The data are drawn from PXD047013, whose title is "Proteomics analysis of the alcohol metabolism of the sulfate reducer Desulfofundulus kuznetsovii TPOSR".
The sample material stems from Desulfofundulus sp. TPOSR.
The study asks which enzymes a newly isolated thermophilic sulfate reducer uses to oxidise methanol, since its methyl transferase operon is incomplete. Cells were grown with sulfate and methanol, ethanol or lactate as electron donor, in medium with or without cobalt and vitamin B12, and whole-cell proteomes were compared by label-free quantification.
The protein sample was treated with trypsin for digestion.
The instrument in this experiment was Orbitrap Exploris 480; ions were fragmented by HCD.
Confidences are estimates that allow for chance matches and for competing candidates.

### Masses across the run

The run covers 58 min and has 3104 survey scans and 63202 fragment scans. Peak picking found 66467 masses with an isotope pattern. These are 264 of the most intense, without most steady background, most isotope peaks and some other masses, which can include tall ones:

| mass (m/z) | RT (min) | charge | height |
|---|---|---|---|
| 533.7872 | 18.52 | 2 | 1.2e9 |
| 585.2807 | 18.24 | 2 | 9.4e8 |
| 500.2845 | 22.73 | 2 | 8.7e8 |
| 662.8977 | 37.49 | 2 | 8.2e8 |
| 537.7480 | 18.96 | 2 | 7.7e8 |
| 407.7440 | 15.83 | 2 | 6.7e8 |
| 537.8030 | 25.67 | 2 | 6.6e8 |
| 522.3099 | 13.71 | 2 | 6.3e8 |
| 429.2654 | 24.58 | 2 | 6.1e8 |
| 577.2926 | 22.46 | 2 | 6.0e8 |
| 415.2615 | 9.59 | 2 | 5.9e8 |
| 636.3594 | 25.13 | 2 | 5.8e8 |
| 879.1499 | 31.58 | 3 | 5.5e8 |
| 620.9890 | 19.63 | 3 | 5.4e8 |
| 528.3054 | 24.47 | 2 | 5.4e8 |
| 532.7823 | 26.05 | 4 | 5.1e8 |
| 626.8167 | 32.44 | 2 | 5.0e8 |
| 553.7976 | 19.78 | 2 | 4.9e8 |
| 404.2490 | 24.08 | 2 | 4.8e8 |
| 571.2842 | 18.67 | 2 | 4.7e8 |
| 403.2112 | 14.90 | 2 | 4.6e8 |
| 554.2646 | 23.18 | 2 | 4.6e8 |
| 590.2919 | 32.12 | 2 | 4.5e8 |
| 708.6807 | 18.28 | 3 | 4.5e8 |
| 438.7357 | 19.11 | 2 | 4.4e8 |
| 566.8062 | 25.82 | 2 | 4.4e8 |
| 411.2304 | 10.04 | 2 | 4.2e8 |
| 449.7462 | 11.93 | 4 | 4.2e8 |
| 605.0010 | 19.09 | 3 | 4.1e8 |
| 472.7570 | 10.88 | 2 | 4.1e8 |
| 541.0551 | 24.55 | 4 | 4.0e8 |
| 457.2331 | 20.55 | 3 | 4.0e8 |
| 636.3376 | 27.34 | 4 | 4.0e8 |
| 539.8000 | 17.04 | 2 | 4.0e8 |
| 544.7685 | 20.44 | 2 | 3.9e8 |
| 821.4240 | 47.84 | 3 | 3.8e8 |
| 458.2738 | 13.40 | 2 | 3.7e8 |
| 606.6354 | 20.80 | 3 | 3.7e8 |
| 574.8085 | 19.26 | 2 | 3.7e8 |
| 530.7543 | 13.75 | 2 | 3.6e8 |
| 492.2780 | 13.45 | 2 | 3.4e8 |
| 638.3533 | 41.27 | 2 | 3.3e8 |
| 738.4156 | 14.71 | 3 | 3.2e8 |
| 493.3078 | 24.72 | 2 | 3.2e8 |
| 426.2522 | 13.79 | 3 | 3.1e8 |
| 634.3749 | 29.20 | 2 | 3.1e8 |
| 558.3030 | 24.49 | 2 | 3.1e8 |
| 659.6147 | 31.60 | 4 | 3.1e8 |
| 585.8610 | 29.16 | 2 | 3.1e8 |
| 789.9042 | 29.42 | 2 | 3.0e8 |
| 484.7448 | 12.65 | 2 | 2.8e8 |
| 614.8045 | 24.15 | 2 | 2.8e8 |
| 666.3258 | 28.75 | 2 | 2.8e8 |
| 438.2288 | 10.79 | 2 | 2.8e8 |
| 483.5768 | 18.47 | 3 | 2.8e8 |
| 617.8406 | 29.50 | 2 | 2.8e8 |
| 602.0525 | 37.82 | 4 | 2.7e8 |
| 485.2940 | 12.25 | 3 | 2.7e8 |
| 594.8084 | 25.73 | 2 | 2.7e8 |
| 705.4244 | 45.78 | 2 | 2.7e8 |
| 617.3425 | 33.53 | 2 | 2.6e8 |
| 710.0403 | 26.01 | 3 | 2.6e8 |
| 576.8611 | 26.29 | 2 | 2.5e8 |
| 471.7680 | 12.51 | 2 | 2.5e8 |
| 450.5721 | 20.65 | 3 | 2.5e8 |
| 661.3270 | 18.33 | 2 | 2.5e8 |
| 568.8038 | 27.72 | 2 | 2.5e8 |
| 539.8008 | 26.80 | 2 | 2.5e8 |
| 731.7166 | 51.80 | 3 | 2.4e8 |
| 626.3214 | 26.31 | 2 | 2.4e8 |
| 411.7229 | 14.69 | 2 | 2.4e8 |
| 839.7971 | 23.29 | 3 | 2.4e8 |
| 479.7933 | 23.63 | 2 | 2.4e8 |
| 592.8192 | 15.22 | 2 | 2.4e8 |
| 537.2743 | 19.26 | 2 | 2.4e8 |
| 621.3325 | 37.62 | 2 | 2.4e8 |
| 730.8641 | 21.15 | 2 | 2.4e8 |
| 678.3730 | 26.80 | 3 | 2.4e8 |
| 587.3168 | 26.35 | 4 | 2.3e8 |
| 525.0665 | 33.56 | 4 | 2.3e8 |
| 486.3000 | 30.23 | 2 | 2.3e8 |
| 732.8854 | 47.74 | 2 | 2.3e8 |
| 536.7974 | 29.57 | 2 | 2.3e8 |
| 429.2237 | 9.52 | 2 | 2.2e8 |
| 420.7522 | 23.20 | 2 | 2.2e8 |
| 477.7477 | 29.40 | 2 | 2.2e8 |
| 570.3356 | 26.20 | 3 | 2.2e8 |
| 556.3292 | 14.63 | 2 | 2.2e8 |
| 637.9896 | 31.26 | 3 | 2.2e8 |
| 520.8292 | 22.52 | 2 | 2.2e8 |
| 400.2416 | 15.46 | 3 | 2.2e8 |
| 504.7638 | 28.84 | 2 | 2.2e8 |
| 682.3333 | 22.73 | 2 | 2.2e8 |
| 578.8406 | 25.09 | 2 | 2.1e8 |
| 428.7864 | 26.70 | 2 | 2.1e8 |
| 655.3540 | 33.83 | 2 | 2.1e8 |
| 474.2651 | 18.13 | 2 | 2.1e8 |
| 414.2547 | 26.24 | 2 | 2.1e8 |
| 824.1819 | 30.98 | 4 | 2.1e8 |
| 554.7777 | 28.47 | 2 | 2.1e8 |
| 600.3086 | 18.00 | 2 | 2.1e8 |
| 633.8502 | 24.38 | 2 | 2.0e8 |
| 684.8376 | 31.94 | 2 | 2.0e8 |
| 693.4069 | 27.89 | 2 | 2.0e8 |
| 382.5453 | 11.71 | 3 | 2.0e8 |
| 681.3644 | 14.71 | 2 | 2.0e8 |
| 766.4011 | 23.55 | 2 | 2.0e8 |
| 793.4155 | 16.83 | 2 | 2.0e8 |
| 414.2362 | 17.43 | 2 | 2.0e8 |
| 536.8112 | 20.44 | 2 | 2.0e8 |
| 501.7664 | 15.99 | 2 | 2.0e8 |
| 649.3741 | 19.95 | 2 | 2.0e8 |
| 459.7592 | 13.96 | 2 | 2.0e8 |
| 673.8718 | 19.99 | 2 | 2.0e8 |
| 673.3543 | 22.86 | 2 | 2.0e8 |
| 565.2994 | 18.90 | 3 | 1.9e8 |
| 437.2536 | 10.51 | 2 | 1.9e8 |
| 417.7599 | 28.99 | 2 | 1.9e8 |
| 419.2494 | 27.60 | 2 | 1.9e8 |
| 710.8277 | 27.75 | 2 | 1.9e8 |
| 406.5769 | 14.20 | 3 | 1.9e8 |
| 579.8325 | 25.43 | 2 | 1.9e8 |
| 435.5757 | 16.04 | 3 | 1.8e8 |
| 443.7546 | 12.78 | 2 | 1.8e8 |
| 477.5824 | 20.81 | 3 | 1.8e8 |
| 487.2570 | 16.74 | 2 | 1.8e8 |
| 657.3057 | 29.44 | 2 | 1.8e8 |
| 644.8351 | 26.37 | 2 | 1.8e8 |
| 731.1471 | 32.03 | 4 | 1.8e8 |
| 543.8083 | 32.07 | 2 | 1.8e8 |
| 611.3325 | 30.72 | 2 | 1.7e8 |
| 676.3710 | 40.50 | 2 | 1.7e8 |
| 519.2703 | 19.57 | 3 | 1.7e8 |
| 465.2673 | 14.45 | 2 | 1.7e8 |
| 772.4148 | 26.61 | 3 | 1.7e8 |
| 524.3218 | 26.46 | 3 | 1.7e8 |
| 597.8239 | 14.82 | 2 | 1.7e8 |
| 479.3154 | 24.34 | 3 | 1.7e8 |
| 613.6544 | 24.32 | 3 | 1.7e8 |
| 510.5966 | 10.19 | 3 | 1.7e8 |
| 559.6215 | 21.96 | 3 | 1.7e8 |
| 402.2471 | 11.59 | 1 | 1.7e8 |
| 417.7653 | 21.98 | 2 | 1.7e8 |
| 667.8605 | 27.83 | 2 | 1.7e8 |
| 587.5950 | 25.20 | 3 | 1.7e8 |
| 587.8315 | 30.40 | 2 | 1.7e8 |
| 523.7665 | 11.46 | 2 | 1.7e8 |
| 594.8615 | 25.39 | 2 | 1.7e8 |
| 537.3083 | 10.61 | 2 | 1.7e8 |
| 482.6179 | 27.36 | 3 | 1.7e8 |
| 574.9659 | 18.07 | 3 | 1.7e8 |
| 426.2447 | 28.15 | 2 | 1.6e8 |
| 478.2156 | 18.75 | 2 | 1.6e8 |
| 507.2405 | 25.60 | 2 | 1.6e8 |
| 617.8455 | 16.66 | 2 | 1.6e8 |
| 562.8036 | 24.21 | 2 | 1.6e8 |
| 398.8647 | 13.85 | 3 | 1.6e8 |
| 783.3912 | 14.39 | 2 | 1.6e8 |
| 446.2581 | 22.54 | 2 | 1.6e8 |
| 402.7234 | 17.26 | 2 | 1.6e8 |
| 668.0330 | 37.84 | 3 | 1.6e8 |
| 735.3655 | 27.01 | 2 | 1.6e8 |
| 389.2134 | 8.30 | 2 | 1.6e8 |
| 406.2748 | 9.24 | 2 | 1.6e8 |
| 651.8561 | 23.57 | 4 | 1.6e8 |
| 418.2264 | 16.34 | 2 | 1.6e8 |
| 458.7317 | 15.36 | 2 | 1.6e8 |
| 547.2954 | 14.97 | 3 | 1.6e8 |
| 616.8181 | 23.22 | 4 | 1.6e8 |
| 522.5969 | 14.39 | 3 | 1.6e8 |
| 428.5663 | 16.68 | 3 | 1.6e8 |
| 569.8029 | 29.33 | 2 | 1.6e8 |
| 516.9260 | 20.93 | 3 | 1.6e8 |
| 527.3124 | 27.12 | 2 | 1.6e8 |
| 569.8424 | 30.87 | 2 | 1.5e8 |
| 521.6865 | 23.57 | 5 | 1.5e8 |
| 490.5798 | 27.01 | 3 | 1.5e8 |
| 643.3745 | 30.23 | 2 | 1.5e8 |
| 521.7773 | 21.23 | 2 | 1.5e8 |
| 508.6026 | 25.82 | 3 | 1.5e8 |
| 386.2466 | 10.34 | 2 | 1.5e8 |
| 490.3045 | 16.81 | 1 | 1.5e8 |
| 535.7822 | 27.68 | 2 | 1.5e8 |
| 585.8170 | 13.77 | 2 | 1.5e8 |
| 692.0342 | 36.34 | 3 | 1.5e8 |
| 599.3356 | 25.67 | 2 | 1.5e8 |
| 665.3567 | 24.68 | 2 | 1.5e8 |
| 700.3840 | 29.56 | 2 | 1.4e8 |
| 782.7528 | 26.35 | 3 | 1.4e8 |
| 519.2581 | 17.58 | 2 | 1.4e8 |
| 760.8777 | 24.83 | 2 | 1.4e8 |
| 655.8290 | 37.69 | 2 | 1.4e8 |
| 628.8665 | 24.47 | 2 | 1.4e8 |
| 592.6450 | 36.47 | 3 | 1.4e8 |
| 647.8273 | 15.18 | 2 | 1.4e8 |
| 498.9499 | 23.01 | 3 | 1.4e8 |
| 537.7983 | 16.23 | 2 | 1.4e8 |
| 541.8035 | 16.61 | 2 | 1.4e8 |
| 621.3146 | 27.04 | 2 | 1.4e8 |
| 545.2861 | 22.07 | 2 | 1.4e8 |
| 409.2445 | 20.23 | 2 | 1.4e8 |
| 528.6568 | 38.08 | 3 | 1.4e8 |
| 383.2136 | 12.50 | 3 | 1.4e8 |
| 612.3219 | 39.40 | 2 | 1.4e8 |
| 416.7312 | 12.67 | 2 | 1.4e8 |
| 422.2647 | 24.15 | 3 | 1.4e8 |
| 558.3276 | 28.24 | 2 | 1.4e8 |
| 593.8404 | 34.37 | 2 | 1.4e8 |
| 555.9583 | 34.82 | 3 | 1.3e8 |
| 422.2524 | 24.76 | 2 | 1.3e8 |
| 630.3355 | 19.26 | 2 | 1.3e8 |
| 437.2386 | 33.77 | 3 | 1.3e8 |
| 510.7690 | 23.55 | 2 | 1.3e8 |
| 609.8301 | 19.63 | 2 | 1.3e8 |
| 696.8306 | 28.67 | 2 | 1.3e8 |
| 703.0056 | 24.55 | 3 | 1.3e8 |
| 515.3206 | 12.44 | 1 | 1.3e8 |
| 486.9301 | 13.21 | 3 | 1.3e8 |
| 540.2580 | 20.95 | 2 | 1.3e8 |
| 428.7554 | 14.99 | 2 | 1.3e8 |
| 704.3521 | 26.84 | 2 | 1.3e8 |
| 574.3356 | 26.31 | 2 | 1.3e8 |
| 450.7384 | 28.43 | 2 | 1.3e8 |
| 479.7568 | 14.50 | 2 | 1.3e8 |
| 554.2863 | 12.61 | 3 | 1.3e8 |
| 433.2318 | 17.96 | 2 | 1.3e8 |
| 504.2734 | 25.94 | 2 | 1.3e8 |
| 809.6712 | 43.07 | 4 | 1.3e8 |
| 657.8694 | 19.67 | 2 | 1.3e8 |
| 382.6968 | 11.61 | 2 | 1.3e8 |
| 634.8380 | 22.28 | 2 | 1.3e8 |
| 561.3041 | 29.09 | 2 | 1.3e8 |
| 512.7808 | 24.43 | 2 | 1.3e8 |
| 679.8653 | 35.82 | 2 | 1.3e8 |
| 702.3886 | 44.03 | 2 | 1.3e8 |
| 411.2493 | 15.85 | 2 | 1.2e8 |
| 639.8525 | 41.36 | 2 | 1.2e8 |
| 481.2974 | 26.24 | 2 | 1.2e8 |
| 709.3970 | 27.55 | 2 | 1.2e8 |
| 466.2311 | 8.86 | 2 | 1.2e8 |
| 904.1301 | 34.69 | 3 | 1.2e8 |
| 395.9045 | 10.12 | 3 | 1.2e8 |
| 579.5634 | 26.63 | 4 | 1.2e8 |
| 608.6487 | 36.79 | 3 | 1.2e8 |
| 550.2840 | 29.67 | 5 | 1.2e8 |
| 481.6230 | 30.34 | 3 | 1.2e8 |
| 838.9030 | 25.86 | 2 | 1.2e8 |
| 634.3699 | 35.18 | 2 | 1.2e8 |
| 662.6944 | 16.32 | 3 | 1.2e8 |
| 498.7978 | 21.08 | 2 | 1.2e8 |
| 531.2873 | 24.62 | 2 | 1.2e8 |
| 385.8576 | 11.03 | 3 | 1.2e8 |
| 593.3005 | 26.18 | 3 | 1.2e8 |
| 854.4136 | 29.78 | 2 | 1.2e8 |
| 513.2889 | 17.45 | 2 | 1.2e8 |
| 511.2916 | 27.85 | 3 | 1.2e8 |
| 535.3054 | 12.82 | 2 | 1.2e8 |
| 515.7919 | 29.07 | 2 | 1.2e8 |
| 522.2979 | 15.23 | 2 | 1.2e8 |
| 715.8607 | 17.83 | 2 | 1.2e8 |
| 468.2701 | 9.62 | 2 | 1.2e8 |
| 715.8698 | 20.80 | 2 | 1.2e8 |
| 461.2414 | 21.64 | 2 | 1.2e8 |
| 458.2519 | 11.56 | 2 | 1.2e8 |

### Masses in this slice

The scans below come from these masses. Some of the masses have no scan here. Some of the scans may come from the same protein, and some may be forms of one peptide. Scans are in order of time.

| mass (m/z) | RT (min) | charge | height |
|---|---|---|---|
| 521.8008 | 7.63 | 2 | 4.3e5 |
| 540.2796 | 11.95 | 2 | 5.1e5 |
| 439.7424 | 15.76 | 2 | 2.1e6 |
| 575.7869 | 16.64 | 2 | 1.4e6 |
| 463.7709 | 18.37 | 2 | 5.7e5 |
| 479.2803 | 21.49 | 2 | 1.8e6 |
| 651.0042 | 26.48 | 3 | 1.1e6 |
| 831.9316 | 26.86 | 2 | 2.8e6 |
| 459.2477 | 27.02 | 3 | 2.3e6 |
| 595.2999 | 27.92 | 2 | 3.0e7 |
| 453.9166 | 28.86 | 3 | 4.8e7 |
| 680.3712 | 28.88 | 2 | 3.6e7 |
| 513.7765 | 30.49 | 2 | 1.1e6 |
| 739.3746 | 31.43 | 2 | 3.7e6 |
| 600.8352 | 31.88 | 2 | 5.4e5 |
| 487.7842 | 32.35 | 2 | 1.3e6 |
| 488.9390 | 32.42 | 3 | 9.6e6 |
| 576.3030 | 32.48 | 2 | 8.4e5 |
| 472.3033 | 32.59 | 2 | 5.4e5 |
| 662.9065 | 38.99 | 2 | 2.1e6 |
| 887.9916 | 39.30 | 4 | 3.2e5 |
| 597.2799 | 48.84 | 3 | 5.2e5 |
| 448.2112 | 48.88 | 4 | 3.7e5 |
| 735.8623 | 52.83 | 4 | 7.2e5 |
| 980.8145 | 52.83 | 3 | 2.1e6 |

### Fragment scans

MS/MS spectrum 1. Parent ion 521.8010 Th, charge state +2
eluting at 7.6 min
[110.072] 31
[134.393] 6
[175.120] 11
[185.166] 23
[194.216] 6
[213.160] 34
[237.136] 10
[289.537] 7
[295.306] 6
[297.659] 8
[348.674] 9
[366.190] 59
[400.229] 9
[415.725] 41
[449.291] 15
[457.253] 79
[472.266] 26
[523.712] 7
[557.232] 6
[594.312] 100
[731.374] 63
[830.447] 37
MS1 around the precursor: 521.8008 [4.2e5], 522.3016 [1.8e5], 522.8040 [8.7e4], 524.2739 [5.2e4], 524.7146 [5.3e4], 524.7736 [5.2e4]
Candidate: VLVHHGPQR 99%
Source protein: Superfamily II DNA or RNA helicase, SNF2 family (SAMN02745219_02392, A0A1M6IPZ6, Desulfofundulus thermosubterraneus)
Fragment ions:
  175.120 y1
  400.229 y3
  457.253 y4
  594.312 y5
  297.659 y5^2
  731.374 y6
  366.190 y6^2
  830.447 y7
  415.725 y7^2
  472.266 y8^2
  213.160 b2
  449.291 b4
  185.166 a2
  237.136 int VH
  110.072 imm H

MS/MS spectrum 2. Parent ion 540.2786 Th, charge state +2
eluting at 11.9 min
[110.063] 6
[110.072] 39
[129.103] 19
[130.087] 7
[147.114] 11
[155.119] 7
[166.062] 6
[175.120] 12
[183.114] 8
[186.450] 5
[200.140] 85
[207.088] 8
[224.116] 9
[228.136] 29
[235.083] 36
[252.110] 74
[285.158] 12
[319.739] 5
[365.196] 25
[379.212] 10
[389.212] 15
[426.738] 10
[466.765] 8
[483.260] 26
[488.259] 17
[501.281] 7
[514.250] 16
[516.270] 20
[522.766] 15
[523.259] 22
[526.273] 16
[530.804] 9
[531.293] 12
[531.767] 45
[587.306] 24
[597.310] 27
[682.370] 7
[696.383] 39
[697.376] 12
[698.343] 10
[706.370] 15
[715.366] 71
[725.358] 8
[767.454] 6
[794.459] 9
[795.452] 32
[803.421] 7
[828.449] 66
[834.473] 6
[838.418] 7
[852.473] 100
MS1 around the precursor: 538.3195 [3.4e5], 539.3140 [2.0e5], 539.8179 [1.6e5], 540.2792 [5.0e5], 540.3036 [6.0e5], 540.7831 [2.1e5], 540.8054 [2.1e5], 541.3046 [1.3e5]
Candidate: NHLQAHFGR 99%
Source protein: Superfamily II DNA or RNA helicase, SNF2 family (SAMN02745219_02392, A0A1M6IPZ6, Desulfofundulus thermosubterraneus)
Fragment ions:
  175.120 y1
  379.212 y3
  516.270 y4
  587.306 y5
  715.366 y6
  828.449 y7
  483.260 y8^2
  252.110 b2
  365.196 b3
  698.343 y6-NH3
  235.083 b2-NH3
  224.116 a2
  531.767 prec-NH3^2
  110.072 imm H
Looks chimeric with: NIGVVAHGGAGK [z=2] - y1 147.114, b2 228.136, b3 285.158, y6 526.273, y7 597.310, y8 696.383, y9 795.452, y10 852.473

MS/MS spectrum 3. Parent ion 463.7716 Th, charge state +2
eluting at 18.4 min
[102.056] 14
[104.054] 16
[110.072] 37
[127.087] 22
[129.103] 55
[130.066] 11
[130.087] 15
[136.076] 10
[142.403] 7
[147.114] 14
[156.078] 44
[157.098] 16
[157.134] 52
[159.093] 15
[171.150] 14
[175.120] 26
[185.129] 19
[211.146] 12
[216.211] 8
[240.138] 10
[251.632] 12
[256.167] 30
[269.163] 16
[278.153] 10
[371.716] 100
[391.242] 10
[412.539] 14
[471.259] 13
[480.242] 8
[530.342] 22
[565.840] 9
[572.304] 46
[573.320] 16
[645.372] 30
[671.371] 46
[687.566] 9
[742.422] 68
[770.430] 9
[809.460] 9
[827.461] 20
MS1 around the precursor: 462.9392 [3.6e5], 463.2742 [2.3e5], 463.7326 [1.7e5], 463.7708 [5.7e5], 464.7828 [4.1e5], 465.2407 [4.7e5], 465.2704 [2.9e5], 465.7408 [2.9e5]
Candidate: VGVVTTTLH 99%
Source protein: NAD(P)H-flavin reductase (SAMN02745219_00969, A0A1M6DM10, Desulfofundulus thermosubterraneus)
Fragment ions:
  156.078 y1
  269.163 y2
  471.259 y4
  572.304 y5
  671.371 y6
  827.461 y8
  157.098 b2
  256.167 b3
  809.460 y8-H2O
  129.103 a2
  110.072 imm H

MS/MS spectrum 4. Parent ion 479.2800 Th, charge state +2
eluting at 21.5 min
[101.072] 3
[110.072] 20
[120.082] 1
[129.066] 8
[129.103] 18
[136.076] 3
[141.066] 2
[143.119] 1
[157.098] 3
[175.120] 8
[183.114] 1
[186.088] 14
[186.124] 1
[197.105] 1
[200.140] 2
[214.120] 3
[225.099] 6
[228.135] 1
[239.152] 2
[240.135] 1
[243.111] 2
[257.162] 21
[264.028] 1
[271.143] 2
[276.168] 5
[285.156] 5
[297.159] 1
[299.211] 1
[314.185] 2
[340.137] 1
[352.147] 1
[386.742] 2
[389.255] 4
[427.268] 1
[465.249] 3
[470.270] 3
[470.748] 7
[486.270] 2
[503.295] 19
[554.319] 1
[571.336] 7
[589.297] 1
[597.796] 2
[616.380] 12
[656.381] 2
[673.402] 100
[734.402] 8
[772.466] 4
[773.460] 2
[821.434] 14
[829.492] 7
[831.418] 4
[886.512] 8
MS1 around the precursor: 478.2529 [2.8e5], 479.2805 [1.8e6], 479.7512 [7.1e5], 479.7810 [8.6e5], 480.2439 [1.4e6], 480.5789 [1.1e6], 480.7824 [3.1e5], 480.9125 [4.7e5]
Candidate: AGGVGLNLTR 99%
Source protein: Superfamily II DNA or RNA helicase, SNF2 family (SAMN02745219_02392, A0A1M6IPZ6, Desulfofundulus thermosubterraneus)
Fragment ions:
  175.120 y1
  276.168 y2
  389.255 y3
  503.295 y4
  616.380 y5
  673.402 y6
  772.466 y7
  386.742 y7^2
  829.492 y8
  886.512 y9
  129.066 b2
  186.088 b3
  285.156 b4
  486.270 y4-NH3
  656.381 y6-NH3
  101.072 a2
  257.162 a4
  470.270 prec-H2O^2
  129.103 int GV-CO
  157.098 int GV
  200.140 int LN-CO
  214.120 int GGV
  228.135 int LN
  271.143 int GGVG

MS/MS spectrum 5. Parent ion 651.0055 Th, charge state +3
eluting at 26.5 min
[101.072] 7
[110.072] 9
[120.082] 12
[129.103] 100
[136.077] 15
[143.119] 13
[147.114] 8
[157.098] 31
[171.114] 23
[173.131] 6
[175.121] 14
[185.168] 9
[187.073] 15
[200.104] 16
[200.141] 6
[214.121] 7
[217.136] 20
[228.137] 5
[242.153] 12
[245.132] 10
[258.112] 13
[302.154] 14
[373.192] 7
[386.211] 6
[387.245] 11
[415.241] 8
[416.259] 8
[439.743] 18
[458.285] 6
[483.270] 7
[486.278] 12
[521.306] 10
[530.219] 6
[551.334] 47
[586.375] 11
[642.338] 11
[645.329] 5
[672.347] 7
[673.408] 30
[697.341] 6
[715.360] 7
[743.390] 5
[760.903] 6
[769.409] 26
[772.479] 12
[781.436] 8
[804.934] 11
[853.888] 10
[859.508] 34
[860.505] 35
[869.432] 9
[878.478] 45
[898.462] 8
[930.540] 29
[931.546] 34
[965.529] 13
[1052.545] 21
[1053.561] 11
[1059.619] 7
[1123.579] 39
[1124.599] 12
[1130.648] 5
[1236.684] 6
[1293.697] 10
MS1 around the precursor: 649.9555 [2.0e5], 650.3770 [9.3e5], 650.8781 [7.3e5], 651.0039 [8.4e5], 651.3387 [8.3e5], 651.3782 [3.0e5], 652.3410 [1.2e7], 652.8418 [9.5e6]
Candidate: GVGEAPFGIASSPTEPGHLK 99%
Source protein: NAD(P)H-flavin reductase (SAMN02745219_00969, A0A1M6DM10, Desulfofundulus thermosubterraneus)
Fragment ions:
  147.114 y1
  551.334 y5
  781.436 y7
  878.478 y8
  439.743 y8^2
  965.529 y9
  1052.545 y10
  1123.579 y11
  1236.684 y12
  1293.697 y13
  769.409 y15^2
  804.934 y16^2
  157.098 b2
  214.121 b3
  715.360 b8
  760.903 y15-NH3^2
  697.341 b8-H2O
  129.103 a2
  645.329 prec-NH3^3
  143.119 int GI-CO
  171.114 int GI
  187.073 int GE
  217.136 int PF-CO
  242.153 int GIA
  245.132 int PF
  258.112 int GEA
  302.154 int PFG
  373.192 int APFG
  486.278 int PFGIA
  110.072 imm H
  120.082 imm F

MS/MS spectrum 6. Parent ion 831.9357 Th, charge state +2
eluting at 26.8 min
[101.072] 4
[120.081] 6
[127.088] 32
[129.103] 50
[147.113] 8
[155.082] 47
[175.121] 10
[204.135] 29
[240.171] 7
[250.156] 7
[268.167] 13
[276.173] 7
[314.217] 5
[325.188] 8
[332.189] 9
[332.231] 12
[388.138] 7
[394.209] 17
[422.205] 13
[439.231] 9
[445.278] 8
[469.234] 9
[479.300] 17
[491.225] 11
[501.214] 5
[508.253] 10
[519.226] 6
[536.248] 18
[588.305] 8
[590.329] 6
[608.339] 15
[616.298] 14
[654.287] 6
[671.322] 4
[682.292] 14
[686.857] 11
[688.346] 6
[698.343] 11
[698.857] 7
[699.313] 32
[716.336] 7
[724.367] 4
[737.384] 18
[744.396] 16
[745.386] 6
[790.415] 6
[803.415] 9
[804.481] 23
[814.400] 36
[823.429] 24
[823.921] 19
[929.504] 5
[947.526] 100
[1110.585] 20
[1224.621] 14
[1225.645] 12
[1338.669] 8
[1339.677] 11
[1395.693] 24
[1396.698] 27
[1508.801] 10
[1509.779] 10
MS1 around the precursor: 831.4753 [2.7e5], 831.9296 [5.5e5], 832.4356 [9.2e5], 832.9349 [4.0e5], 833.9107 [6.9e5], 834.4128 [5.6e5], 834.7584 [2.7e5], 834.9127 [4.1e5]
Candidate: GPLGNNYPIEEFKGK 99%
Source protein: NAD(P)H-flavin reductase (SAMN02745219_00969, A0A1M6DM10, Desulfofundulus thermosubterraneus)
Fragment ions:
  147.113 y1
  204.135 y2
  332.231 y3
  479.300 y4
  608.339 y5
  737.384 y6
  947.526 y8
  1110.585 y9
  1224.621 y10
  1338.669 y11
  1395.693 y12
  698.343 y12^2
  803.415 y14^2
  155.082 b2
  268.167 b3
  325.188 b4
  439.231 b5
  716.336 b7
  129.103 y1-H2O
  314.217 y3-H2O
  590.329 y5-H2O
  929.504 y8-H2O
  250.156 b3-H2O
  422.205 b5-NH3
  536.248 b6-NH3
  699.313 b7-NH3
  127.088 a2
  240.171 a3
  688.346 a7
  276.173 int FK
  469.234 int PIEE
  616.298 int PIEEF
  744.396 int PIEEFK
  120.081 imm F
  1339.677 y11+i
  1396.698 y12+i

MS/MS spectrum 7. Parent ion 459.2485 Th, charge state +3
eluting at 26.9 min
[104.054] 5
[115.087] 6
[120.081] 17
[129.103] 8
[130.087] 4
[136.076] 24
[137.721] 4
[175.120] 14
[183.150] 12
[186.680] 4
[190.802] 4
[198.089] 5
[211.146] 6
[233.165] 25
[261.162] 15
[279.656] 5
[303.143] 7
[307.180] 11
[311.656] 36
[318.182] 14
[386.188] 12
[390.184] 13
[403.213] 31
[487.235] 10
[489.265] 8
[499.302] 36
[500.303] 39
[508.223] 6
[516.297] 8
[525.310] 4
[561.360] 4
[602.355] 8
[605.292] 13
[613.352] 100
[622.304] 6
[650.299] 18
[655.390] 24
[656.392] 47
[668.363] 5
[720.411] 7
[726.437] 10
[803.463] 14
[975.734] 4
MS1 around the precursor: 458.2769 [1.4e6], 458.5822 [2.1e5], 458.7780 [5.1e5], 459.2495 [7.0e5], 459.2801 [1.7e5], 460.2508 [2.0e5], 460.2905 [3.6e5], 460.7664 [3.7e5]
Candidate: M(ox)KNPYLPLPMR 99%
Source protein: NAD(P)H-flavin reductase (SAMN02745219_00969, A0A1M6DM10, Desulfofundulus thermosubterraneus)
Fragment ions:
  175.120 y1
  403.213 y3
  516.297 y4
  613.352 y5
  307.180 y5^2
  726.437 y6
  390.184 b3
  487.235 b4
  650.299 b5
  386.188 y3-NH3
  622.304 a5
  104.054 imm M
  136.076 imm Y

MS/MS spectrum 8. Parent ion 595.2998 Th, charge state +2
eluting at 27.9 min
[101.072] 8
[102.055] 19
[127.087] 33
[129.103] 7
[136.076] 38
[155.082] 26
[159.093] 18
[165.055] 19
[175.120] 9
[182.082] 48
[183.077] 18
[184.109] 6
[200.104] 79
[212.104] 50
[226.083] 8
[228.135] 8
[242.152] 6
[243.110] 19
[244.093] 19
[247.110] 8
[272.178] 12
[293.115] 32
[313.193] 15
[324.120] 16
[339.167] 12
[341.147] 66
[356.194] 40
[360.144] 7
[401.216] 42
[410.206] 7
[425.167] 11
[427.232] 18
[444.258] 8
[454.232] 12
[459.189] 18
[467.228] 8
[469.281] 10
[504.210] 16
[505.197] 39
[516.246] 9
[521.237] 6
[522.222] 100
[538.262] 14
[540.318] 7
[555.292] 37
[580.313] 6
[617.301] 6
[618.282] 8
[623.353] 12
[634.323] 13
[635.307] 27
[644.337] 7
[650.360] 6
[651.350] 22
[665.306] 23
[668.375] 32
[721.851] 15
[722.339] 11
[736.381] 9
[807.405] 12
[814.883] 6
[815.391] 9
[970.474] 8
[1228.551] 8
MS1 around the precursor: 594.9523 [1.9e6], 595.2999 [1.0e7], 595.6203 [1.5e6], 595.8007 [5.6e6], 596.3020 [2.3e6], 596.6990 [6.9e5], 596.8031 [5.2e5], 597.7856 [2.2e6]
Candidate: AQLNQLPNEY 99%
Source protein: NAD(P)H-flavin reductase (SAMN02745219_00969, A0A1M6DM10, Desulfofundulus thermosubterraneus)
Fragment ions:
  182.082 y1
  425.167 y3
  522.222 y4
  635.307 y5
  200.104 b2
  427.232 b4
  555.292 b5
  668.375 b6
  293.115 y2-H2O
  504.210 y4-H2O
  505.197 y4-NH3
  617.301 y5-H2O
  618.282 y5-NH3
  183.077 b2-NH3
  410.206 b4-NH3
  538.262 b5-NH3
  650.360 b6-H2O
  651.350 b6-NH3
  184.109 int PN-CO
  212.104 int PN
  226.083 int NE-H2O
  228.135 int LN
  242.152 int QL
  243.110 int NQ
  244.093 int NE
  341.147 int PNE
  356.194 int QLN
  454.232 int LPNE
  469.281 int LNQL
  101.072 imm Q
  102.055 imm E
  136.076 imm Y

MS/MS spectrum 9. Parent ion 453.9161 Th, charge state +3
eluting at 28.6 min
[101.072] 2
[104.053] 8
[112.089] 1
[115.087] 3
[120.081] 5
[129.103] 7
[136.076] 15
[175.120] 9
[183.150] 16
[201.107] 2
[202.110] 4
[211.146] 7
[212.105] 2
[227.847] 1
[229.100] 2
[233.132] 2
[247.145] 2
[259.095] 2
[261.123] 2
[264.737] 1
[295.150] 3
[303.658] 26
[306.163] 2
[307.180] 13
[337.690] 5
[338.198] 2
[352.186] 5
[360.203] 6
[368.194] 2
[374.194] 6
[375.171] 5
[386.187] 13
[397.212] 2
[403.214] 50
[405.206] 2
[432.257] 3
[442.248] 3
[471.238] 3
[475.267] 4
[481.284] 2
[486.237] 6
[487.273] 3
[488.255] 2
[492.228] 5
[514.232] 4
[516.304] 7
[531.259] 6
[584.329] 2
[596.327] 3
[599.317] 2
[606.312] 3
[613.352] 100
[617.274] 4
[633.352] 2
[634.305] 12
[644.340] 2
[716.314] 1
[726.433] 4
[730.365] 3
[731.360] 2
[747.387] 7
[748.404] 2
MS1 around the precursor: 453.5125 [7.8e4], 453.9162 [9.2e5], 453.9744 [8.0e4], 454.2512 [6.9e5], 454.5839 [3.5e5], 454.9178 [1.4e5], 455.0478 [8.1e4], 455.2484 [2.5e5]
Compared with scan 7, the neutral mass is about 16.00 Da lighter. Recurring here: that scan's y1, y3, y4, y5, y5^2 and y6. Moved by the same mass: scan 7's b4 to 471.238, b5 to 634.305.
Candidate: MKNPYLPLPMR 99%
Source protein: NAD(P)H-flavin reductase (SAMN02745219_00969, A0A1M6DM10, Desulfofundulus thermosubterraneus)
Fragment ions:
  175.120 y1
  306.163 y2
  403.214 y3
  202.110 y3^2
  516.304 y4
  613.352 y5
  307.180 y5^2
  726.433 y6
  471.238 b4
  634.305 b5
  747.387 b6
  374.194 b6^2
  386.187 y3-NH3
  596.327 y5-NH3
  617.274 b5-NH3
  730.365 b6-NH3
  606.312 a5
  183.150 int LP-CO
  201.107 int PM-CO
  211.146 int LP
  212.105 int NP
  229.100 int PM
  233.132 int PY-CO
  261.123 int PY
  375.171 int NPY
  488.255 int NPYL
  104.053 imm M
  136.076 imm Y

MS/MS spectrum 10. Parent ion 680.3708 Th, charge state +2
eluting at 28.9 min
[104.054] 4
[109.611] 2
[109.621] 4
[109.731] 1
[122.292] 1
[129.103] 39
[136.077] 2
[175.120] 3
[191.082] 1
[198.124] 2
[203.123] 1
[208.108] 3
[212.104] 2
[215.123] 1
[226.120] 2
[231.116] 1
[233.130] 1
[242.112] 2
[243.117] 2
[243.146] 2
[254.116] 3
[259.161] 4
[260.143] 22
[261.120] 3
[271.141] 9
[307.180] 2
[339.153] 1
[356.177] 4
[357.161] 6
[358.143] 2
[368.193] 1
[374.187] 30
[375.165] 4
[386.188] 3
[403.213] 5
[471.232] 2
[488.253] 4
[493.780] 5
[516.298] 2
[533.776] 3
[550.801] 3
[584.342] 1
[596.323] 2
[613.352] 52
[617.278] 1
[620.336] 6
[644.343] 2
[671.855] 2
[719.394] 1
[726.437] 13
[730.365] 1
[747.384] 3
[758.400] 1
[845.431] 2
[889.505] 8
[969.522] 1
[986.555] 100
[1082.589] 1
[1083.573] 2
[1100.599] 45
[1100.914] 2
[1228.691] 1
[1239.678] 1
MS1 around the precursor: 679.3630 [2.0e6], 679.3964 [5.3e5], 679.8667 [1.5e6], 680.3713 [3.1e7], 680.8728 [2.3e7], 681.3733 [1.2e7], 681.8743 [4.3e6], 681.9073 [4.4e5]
Same neutral mass as scan 9, at another charge and at about the same time. Shared peaks include scan 9's b6, y1, y3, y4, y5, y5^2 and y6.
Candidate: MKNPYLPLPMR 99%
Source protein: NAD(P)H-flavin reductase (SAMN02745219_00969, A0A1M6DM10, Desulfofundulus thermosubterraneus)
Fragment ions:
  175.120 y1
  403.213 y3
  516.298 y4
  613.352 y5
  307.180 y5^2
  726.437 y6
  889.505 y7
  986.555 y8
  493.780 y8^2
  1100.599 y9
  550.801 y9^2
  1228.691 y10
  260.143 b2
  374.187 b3
  747.384 b6
  386.188 y3-NH3
  596.323 y5-NH3
  969.522 y8-NH3
  1083.573 y9-NH3
  243.117 b2-NH3
  356.177 b3-H2O
  357.161 b3-NH3
  617.278 b5-NH3
  730.365 b6-NH3
  719.394 a6
  671.855 prec-NH3^2
  212.104 int NP
  243.146 int KN
  375.165 int NPY
  488.253 int NPYL
  104.054 imm M
  136.077 imm Y

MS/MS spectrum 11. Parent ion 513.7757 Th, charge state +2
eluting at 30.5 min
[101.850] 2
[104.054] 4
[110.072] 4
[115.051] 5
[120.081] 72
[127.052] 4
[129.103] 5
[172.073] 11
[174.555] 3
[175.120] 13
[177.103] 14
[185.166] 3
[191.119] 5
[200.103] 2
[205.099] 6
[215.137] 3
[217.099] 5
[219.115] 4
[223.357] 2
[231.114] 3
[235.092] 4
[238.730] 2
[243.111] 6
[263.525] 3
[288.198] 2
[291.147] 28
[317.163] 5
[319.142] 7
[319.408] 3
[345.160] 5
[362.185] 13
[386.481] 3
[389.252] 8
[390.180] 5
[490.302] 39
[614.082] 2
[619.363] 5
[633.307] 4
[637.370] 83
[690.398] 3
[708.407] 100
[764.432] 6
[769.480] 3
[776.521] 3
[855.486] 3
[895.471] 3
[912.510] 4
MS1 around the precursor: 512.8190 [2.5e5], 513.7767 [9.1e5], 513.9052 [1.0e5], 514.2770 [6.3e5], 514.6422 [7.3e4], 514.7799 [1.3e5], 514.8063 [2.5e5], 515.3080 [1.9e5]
Candidate: GGGFAFTTLR 99%
Source protein: NAD(P)H-flavin reductase (SAMN02745219_00969, A0A1M6DM10, Desulfofundulus thermosubterraneus)
Fragment ions:
  175.120 y1
  389.252 y3
  490.302 y4
  637.370 y5
  708.407 y6
  855.486 y7
  912.510 y8
  115.051 b2
  172.073 b3
  319.142 b4
  390.180 b5
  619.363 y5-H2O
  690.398 y6-H2O
  895.471 y8-NH3
  291.147 a4
  362.185 a5
  177.103 int GF-CO
  191.119 int FA-CO
  205.099 int GF
  219.115 int FA
  120.081 imm F

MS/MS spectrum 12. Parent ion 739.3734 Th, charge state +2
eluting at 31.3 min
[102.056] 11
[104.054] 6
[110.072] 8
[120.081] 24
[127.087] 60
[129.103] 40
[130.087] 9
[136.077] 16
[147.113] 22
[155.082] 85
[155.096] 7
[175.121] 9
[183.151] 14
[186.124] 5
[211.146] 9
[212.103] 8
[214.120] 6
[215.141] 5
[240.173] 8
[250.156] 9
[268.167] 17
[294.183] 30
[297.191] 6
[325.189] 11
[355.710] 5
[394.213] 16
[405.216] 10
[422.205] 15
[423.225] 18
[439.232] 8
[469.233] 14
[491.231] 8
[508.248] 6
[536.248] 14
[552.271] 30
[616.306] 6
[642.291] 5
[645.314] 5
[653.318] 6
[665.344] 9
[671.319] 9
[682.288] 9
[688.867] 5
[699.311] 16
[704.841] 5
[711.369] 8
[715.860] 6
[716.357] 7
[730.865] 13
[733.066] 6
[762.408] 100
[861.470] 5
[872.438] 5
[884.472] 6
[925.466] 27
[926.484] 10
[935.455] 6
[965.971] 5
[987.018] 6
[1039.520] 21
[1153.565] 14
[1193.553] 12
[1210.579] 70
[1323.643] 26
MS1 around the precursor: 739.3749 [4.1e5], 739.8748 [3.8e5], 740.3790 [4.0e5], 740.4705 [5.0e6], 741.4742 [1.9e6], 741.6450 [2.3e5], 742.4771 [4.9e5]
Compared with scan 6, this peptide measures about 185.12 Da lighter. Recurring here: scan 6's b2, b3, b4, b5 and y1. Moved by the same mass: that scan's y4 to 294.183 (y2 here), y5 to 423.225 (y3 here), y6 to 552.271 (y4 here), y8 to 762.408 (y6 here), y9 to 925.466 (y7 here).
Candidate: GPLGNNYPIEEFK 99%
Source protein: NAD(P)H-flavin reductase (SAMN02745219_00969, A0A1M6DM10, Desulfofundulus thermosubterraneus)
Fragment ions:
  147.113 y1
  294.183 y2
  423.225 y3
  552.271 y4
  762.408 y6
  925.466 y7
  1039.520 y8
  1153.565 y9
  1210.579 y10
  155.082 b2
  268.167 b3
  325.189 b4
  439.232 b5
  926.484 b9
  129.103 y1-H2O
  130.087 y1-NH3
  405.216 y3-H2O
  1193.553 y10-NH3
  250.156 b3-H2O
  422.205 b5-NH3
  536.248 b6-NH3
  699.311 b7-NH3
  127.087 a2
  240.173 a3
  730.865 prec-NH3^2
  183.151 int PL-CO
  211.146 int PL
  469.233 int PIEE
  616.306 int PIEEF
  102.056 imm E
  120.081 imm F
  136.077 imm Y

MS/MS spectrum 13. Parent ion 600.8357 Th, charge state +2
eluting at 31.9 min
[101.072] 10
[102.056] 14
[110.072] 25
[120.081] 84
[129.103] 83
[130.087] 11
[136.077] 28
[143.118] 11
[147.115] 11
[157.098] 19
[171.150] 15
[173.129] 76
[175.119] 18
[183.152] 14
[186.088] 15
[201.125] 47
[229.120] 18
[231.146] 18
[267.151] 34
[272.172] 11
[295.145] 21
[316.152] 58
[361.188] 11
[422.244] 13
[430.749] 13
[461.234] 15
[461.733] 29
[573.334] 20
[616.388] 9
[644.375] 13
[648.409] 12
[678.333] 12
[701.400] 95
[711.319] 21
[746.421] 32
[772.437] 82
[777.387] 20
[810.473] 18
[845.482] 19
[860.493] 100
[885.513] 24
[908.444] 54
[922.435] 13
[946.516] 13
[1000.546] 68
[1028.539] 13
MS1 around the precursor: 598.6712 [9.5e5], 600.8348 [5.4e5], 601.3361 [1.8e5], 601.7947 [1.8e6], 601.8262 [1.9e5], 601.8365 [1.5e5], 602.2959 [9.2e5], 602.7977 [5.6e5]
Candidate: SIDLAGALVEGR 99%
Source protein: Tungstate/molybdate binding protein (SAMN02745219_03351, A0A1M6M7L8, Desulfofundulus thermosubterraneus)
Fragment ions:
  175.119 y1
  361.188 y3
  573.334 y5
  644.375 y6
  701.400 y7
  772.437 y8
  885.513 y9
  1000.546 y10
  201.125 b2
  316.152 b3
  173.129 a2
  102.056 imm E

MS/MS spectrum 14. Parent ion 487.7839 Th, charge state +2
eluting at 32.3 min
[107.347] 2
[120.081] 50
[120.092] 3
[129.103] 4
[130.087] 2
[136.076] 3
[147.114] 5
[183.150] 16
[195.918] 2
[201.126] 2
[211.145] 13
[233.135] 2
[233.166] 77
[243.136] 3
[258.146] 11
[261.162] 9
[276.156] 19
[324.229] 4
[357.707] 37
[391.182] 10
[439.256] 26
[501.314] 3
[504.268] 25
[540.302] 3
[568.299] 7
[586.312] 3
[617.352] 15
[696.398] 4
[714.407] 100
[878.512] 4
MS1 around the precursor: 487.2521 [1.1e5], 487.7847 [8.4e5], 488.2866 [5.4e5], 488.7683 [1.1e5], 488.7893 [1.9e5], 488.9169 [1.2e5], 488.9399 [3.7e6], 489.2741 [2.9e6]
Candidate: FIPLLDEK 99%
Source protein: Superfamily II DNA or RNA helicase, SNF2 family (SAMN02745219_02392, A0A1M6IPZ6, Desulfofundulus thermosubterraneus)
Fragment ions:
  147.114 y1
  276.156 y2
  391.182 y3
  504.268 y4
  617.352 y5
  714.407 y6
  357.707 y6^2
  261.162 b2
  129.103 y1-H2O
  130.087 y1-NH3
  258.146 y2-H2O
  696.398 y6-H2O
  233.166 a2
  183.150 int IP-CO
  211.145 int IP
  324.229 int IPL
  439.256 int PLLD
  568.299 int PLLDE
  120.081 imm F

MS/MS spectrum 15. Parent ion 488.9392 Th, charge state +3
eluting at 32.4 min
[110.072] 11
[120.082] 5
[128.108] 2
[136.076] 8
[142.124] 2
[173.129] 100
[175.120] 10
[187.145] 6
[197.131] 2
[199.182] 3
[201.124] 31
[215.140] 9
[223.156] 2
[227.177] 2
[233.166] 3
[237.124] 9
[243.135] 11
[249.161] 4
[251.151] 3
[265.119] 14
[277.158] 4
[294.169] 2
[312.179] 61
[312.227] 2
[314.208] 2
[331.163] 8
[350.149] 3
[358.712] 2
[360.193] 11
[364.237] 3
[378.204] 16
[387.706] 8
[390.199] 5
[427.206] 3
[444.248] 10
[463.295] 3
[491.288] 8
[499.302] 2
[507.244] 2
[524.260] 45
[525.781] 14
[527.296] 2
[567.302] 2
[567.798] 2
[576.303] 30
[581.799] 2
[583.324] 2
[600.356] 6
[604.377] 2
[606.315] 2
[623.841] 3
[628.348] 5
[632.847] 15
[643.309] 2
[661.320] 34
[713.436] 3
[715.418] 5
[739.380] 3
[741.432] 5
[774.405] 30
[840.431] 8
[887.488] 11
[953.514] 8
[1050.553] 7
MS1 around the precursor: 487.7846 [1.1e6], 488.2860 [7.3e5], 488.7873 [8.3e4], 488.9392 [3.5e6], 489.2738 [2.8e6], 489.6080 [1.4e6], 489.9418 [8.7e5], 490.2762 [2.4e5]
Candidate: SLITYILHPDHR 99%
Source protein: NAD(P)H-flavin reductase (SAMN02745219_00969, A0A1M6DM10, Desulfofundulus thermosubterraneus)
Fragment ions:
  175.120 y1
  312.179 y2
  427.206 y3
  524.260 y4
  661.320 y5
  331.163 y5^2
  774.405 y6
  387.706 y6^2
  887.488 y7
  444.248 y7^2
  1050.553 y8
  525.781 y8^2
  576.303 y9^2
  632.847 y10^2
  201.124 b2
  314.208 b3
  294.169 y2-H2O
  643.309 y5-H2O
  567.302 y9-H2O^2
  623.841 y10-H2O^2
  173.129 a2
  187.145 int IT-CO
  197.131 int IT-H2O
  199.182 int LI-CO
  215.140 int IT
  223.156 int LH-CO
  227.177 int LI
  237.124 int TY-CO
  249.161 int YI-CO
  251.151 int LH
  265.119 int TY
  277.158 int YI
  350.149 int HPD
  360.193 int ITY-H2O
  364.237 int ILH
  378.204 int ITY
  491.288 int LITY
  527.296 int YILH
  110.072 imm H
  136.076 imm Y

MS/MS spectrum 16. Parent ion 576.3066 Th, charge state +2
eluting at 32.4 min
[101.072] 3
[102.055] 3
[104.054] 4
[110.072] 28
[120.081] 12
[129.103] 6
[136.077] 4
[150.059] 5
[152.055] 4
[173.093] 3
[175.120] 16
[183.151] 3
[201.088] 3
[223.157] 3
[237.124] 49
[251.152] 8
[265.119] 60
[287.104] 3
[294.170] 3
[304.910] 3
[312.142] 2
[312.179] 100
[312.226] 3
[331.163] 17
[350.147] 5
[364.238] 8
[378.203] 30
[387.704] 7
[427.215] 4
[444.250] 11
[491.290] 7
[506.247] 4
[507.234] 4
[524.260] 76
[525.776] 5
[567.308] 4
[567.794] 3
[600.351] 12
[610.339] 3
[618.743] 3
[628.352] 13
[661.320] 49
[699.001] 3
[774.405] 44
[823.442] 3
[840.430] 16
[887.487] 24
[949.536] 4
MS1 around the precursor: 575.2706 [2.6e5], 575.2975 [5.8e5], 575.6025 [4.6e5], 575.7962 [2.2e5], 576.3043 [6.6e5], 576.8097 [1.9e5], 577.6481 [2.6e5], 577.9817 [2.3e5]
Against scan 15, the neutral mass is about 313.20 Da lighter. Shared peaks include that scan's y4, y5, y5^2, y6, y6^2, y7, y7^2 and y8^2.
Candidate: TYILHPDHR 99%
Source protein: NAD(P)H-flavin reductase (SAMN02745219_00969, A0A1M6DM10, Desulfofundulus thermosubterraneus)
Fragment ions:
  175.120 y1
  312.179 y2
  524.260 y4
  661.320 y5
  331.163 y5^2
  774.405 y6
  387.704 y6^2
  887.487 y7
  444.250 y7^2
  525.776 y8^2
  265.119 b2
  378.203 b3
  491.290 b4
  628.352 b5
  840.430 b7
  294.170 y2-H2O
  506.247 y4-H2O
  507.234 y4-NH3
  610.339 b5-H2O
  237.124 a2
  600.351 a5
  567.794 prec-NH3^2
  223.157 int LH-CO
  251.152 int LH
  350.147 int HPD
  364.238 int ILH
  110.072 imm H
  136.077 imm Y

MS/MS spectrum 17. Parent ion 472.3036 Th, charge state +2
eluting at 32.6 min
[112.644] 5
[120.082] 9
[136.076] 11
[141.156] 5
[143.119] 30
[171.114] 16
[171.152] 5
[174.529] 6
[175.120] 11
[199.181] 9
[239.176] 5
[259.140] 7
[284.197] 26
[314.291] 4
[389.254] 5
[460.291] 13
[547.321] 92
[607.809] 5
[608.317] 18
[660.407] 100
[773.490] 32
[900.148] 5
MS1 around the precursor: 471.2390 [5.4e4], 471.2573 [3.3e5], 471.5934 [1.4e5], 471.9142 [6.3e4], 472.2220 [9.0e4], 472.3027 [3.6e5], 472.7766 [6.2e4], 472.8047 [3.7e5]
Candidate: GLILSALTR 99%
Source protein: Superfamily II DNA or RNA helicase, SNF2 family (SAMN02745219_02392, A0A1M6IPZ6, Desulfofundulus thermosubterraneus)
Fragment ions:
  175.120 y1
  389.254 y3
  460.291 y4
  547.321 y5
  660.407 y6
  773.490 y7
  171.114 b2
  284.197 b3
  259.140 y2-NH3
  143.119 a2

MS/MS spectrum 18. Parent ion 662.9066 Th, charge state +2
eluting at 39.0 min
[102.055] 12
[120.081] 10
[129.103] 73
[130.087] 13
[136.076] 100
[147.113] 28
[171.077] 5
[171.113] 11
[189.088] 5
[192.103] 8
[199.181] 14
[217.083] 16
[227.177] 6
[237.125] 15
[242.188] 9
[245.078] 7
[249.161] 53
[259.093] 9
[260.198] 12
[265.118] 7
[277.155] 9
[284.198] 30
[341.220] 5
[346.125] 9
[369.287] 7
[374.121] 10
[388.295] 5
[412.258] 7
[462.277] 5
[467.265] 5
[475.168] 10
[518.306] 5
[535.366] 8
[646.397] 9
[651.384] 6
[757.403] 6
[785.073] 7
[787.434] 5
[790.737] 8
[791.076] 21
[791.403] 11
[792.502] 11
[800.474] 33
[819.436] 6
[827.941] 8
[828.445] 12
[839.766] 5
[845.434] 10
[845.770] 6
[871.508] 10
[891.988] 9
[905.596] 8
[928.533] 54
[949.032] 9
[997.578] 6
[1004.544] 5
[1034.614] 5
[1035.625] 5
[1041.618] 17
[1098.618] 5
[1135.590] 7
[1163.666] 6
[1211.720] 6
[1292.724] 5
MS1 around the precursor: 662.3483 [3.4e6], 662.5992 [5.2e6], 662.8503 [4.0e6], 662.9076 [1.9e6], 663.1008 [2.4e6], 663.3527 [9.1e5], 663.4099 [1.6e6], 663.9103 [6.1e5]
Candidate: IGLIGAPQLALMK 95%
Source protein: D-3-phosphoglycerate dehydrogenase (SAMN02745219_01654, A0A1M6G6Z9, Desulfofundulus thermosubterraneus)
Fragment ions:
  147.113 y1
  462.277 y4
  800.474 y7
  871.508 y8
  928.533 y9
  1041.618 y10
  1211.720 y12
  171.113 b2
  284.198 b3
  129.103 y1-H2O
  130.087 y1-NH3
  341.220 int GLIG
Looks chimeric with: IYTDEELKNFTEEELKEFKIK [z=4] - y2 260.198, b2 277.155, y3 388.295, y4 535.366, y6 792.502, y9 1163.666

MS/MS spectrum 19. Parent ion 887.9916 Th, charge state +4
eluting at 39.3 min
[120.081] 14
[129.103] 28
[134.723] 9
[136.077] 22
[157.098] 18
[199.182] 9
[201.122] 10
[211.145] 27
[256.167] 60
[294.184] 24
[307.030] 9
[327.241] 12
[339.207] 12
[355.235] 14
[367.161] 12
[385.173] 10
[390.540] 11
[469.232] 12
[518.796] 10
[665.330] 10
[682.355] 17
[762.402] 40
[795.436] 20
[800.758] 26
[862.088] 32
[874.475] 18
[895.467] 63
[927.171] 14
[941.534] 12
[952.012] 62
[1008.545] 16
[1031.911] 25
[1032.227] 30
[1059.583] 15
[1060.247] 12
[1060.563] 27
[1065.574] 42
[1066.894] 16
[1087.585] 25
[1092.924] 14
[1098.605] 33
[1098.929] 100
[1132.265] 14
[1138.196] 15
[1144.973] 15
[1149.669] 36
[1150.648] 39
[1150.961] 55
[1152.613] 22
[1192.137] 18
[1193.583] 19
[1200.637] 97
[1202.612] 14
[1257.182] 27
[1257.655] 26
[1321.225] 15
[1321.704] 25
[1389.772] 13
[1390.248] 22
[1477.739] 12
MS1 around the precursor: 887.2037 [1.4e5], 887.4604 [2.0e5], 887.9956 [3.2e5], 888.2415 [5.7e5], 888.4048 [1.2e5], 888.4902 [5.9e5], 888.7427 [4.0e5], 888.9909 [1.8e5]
Candidate: not identified

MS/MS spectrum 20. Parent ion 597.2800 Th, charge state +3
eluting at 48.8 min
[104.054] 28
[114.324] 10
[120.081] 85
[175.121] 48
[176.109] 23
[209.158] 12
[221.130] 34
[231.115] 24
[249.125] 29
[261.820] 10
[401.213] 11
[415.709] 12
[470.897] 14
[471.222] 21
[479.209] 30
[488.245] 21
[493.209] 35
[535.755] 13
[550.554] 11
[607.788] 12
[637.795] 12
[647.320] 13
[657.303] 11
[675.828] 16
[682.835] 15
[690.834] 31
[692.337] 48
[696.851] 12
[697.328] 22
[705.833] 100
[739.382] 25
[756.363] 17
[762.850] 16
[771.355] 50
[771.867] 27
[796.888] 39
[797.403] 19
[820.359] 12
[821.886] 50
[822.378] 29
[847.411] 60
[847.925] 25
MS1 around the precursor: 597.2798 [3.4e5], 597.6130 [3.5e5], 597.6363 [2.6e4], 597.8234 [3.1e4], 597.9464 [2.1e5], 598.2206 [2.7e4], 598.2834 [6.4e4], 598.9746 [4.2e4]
Candidate: FTMPVLEELGFSPER and a calcium ion in place of two protons (+37.947 Da), position not fixed by the fragments 90%
Source protein: a variant or close relative of NAD(P)H-flavin reductase (SAMN02745219_00969, A0A1M6DM10, Desulfofundulus thermosubterraneus)
Fragment ions:
  175.121 y1
  401.213 y3
  488.245 y4
  692.337 y6
  657.303 y11^2
  705.833 y12^2
  771.355 y13^2
  821.886 y14^2
  249.125 b2
  471.222 y4-NH3
  697.328 y12-NH3^2
  762.850 y13-NH3^2
  231.115 b2-H2O
  221.130 a2
  104.054 imm M
  120.081 imm F

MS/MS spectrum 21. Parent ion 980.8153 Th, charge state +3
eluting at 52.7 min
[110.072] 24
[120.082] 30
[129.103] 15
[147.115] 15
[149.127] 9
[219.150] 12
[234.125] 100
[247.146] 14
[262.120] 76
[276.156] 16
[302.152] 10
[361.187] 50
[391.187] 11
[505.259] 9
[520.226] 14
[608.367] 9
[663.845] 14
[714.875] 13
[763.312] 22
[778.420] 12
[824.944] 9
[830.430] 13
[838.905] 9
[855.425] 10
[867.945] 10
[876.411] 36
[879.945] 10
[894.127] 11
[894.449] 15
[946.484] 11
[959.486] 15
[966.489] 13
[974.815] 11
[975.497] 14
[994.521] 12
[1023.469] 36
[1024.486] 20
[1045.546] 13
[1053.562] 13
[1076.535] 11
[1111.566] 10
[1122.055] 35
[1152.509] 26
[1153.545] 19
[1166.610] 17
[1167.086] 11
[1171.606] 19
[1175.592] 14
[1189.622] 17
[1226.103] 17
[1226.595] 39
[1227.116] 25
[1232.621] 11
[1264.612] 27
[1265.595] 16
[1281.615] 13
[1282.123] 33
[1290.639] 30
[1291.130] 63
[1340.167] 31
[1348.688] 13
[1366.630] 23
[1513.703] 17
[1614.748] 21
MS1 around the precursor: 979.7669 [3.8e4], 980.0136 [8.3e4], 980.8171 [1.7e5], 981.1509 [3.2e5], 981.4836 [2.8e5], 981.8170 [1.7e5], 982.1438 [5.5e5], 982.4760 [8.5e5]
Candidate: NFVETEDKLIHTFTLEFLNEEDEK 99%
Source protein: NAD(P)H-flavin reductase (SAMN02745219_00969, A0A1M6DM10, Desulfofundulus thermosubterraneus)
Fragment ions:
  147.115 y1
  276.156 y2
  391.187 y3
  520.226 y4
  763.312 y6
  876.411 y7
  1023.469 y8
  1152.509 y9
  1265.595 y10
  1366.630 y11
  1513.703 y12
  1614.748 y13
  1053.562 y17^2
  1175.592 y19^2
  1226.103 y20^2
  1290.639 y21^2
  1340.167 y22^2
  262.120 b2
  361.187 b3
  1076.535 b9
  1189.622 b10
  663.845 b11^2
  959.486 b16^2
  129.103 y1-H2O
  1167.086 y19-NH3^2
  1281.615 y21-H2O^2
  1282.123 y21-NH3^2
  1171.606 b10-H2O
  1024.486 b17-NH3^2
  234.125 a2
  974.815 prec-H2O^3
  219.150 int FV-CO
  247.146 int FV
  110.072 imm H
  120.082 imm F
  1226.595 y20^2+i
  1291.130 y21^2+i

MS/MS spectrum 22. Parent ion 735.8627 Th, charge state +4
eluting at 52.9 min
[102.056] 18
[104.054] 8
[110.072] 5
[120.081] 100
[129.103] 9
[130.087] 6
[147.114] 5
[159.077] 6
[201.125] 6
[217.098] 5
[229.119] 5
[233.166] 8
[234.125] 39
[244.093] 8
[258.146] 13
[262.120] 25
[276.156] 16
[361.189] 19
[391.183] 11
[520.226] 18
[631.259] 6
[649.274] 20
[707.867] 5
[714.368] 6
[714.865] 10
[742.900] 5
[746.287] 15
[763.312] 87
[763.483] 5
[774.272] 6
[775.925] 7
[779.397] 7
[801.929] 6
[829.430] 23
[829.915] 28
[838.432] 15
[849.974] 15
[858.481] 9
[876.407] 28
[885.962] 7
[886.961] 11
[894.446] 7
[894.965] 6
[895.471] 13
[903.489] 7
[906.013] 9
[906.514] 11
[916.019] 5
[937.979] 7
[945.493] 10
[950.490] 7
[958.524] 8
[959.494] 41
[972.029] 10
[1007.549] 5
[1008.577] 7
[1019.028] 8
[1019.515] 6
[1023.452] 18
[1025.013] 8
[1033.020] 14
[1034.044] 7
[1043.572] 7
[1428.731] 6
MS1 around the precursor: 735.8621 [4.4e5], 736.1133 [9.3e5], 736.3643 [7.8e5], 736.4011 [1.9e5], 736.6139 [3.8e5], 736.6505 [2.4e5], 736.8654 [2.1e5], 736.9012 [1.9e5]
Same neutral mass as scan 21, in a different charge state and at about the same time. The peaks in common include that scan's b16^2, y1, y2, y3, y4, y6, y7 and y8.
Candidate: NFVETEDKLIHTFTLEFLNEEDEK 99%
Source protein: NAD(P)H-flavin reductase (SAMN02745219_00969, A0A1M6DM10, Desulfofundulus thermosubterraneus)
Fragment ions:
  147.114 y1
  276.156 y2
  391.183 y3
  520.226 y4
  649.274 y5
  763.312 y6
  876.407 y7
  1023.452 y8
  262.120 b2
  361.189 b3
  714.368 b12^2
  838.432 b14^2
  894.965 b15^2
  959.494 b16^2
  1033.020 b17^2
  129.103 y1-H2O
  130.087 y1-NH3
  258.146 y2-H2O
  631.259 y5-H2O
  746.287 y6-NH3
  779.397 b13-NH3^2
  829.430 b14-H2O^2
  829.915 b14-NH3^2
  885.962 b15-H2O^2
  950.490 b16-H2O^2
  234.125 a2
  201.125 int VE-CO
  229.119 int VE
  244.093 int NE
  102.056 imm E
  110.072 imm H
  120.081 imm F
  714.865 b12^2+i
  895.471 b15^2+i

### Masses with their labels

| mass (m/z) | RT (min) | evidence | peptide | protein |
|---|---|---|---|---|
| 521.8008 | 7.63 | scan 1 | VLVHHGPQR | Superfamily II DNA or RNA helicase, SNF2 family (A0A1M6IPZ6) |
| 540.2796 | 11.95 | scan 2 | NHLQAHFGR | Superfamily II DNA or RNA helicase, SNF2 family (A0A1M6IPZ6) |
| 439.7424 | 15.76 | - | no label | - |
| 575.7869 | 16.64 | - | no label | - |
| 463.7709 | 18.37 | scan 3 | VGVVTTTLH | NAD(P)H-flavin reductase (A0A1M6DM10) |
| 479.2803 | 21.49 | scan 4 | AGGVGLNLTR | Superfamily II DNA or RNA helicase, SNF2 family (A0A1M6IPZ6) |
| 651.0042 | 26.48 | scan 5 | GVGEAPFGIASSPTEPGHLK | NAD(P)H-flavin reductase (A0A1M6DM10) |
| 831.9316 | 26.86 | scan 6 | GPLGNNYPIEEFKGK | NAD(P)H-flavin reductase (A0A1M6DM10) |
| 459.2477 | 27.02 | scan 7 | M(ox)KNPYLPLPMR | NAD(P)H-flavin reductase (A0A1M6DM10) |
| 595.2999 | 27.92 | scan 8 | AQLNQLPNEY | NAD(P)H-flavin reductase (A0A1M6DM10) |
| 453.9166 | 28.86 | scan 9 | MKNPYLPLPMR | NAD(P)H-flavin reductase (A0A1M6DM10) |
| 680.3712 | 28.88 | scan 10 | MKNPYLPLPMR | NAD(P)H-flavin reductase (A0A1M6DM10) |
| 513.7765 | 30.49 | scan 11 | GGGFAFTTLR | NAD(P)H-flavin reductase (A0A1M6DM10) |
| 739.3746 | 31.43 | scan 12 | GPLGNNYPIEEFK | NAD(P)H-flavin reductase (A0A1M6DM10) |
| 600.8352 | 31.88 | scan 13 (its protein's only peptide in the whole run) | SIDLAGALVEGR | Tungstate/molybdate binding protein (A0A1M6M7L8) (rests on one peptide) |
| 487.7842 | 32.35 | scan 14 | FIPLLDEK | Superfamily II DNA or RNA helicase, SNF2 family (A0A1M6IPZ6) |
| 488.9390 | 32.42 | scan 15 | SLITYILHPDHR | NAD(P)H-flavin reductase (A0A1M6DM10) |
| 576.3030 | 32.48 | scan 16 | TYILHPDHR | NAD(P)H-flavin reductase (A0A1M6DM10) |
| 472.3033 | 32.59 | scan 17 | GLILSALTR | Superfamily II DNA or RNA helicase, SNF2 family (A0A1M6IPZ6) |
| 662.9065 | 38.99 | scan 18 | IGLIGAPQLALMK | D-3-phosphoglycerate dehydrogenase (A0A1M6G6Z9) |
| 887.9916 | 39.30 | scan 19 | no label | - |
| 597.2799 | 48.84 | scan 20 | FTMPVLEELGFSPER with a calcium ion in place of two protons (+37.947 Da); the site is not settled | a variant or close relative of NAD(P)H-flavin reductase (A0A1M6DM10) |
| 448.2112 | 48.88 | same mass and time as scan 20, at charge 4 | FTMPVLEELGFSPER with a calcium ion in place of two protons (+37.947 Da); the site is not settled | a variant or close relative of NAD(P)H-flavin reductase (A0A1M6DM10) |
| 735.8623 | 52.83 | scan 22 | NFVETEDKLIHTFTLEFLNEEDEK | NAD(P)H-flavin reductase (A0A1M6DM10) |
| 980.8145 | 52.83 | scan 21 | NFVETEDKLIHTFTLEFLNEEDEK | NAD(P)H-flavin reductase (A0A1M6DM10) |

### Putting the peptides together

- Scans 1, 2, 4, 14 and 17: 5 peptides of Superfamily II DNA or RNA helicase, SNF2 family (SAMN02745219_02392, A0A1M6IPZ6, Desulfofundulus thermosubterraneus). These scans cover residues 163-170, 651-659, 840-848, 905-913 and 949-958 of its 1049 residues.
- Scans 3, 5, 6, 7, 8, 9, 10, 11, 12, 15, 16, 20, 21 and 22: 11 peptides of NAD(P)H-flavin reductase (SAMN02745219_00969, A0A1M6DM10, Desulfofundulus thermosubterraneus) or of its close relatives.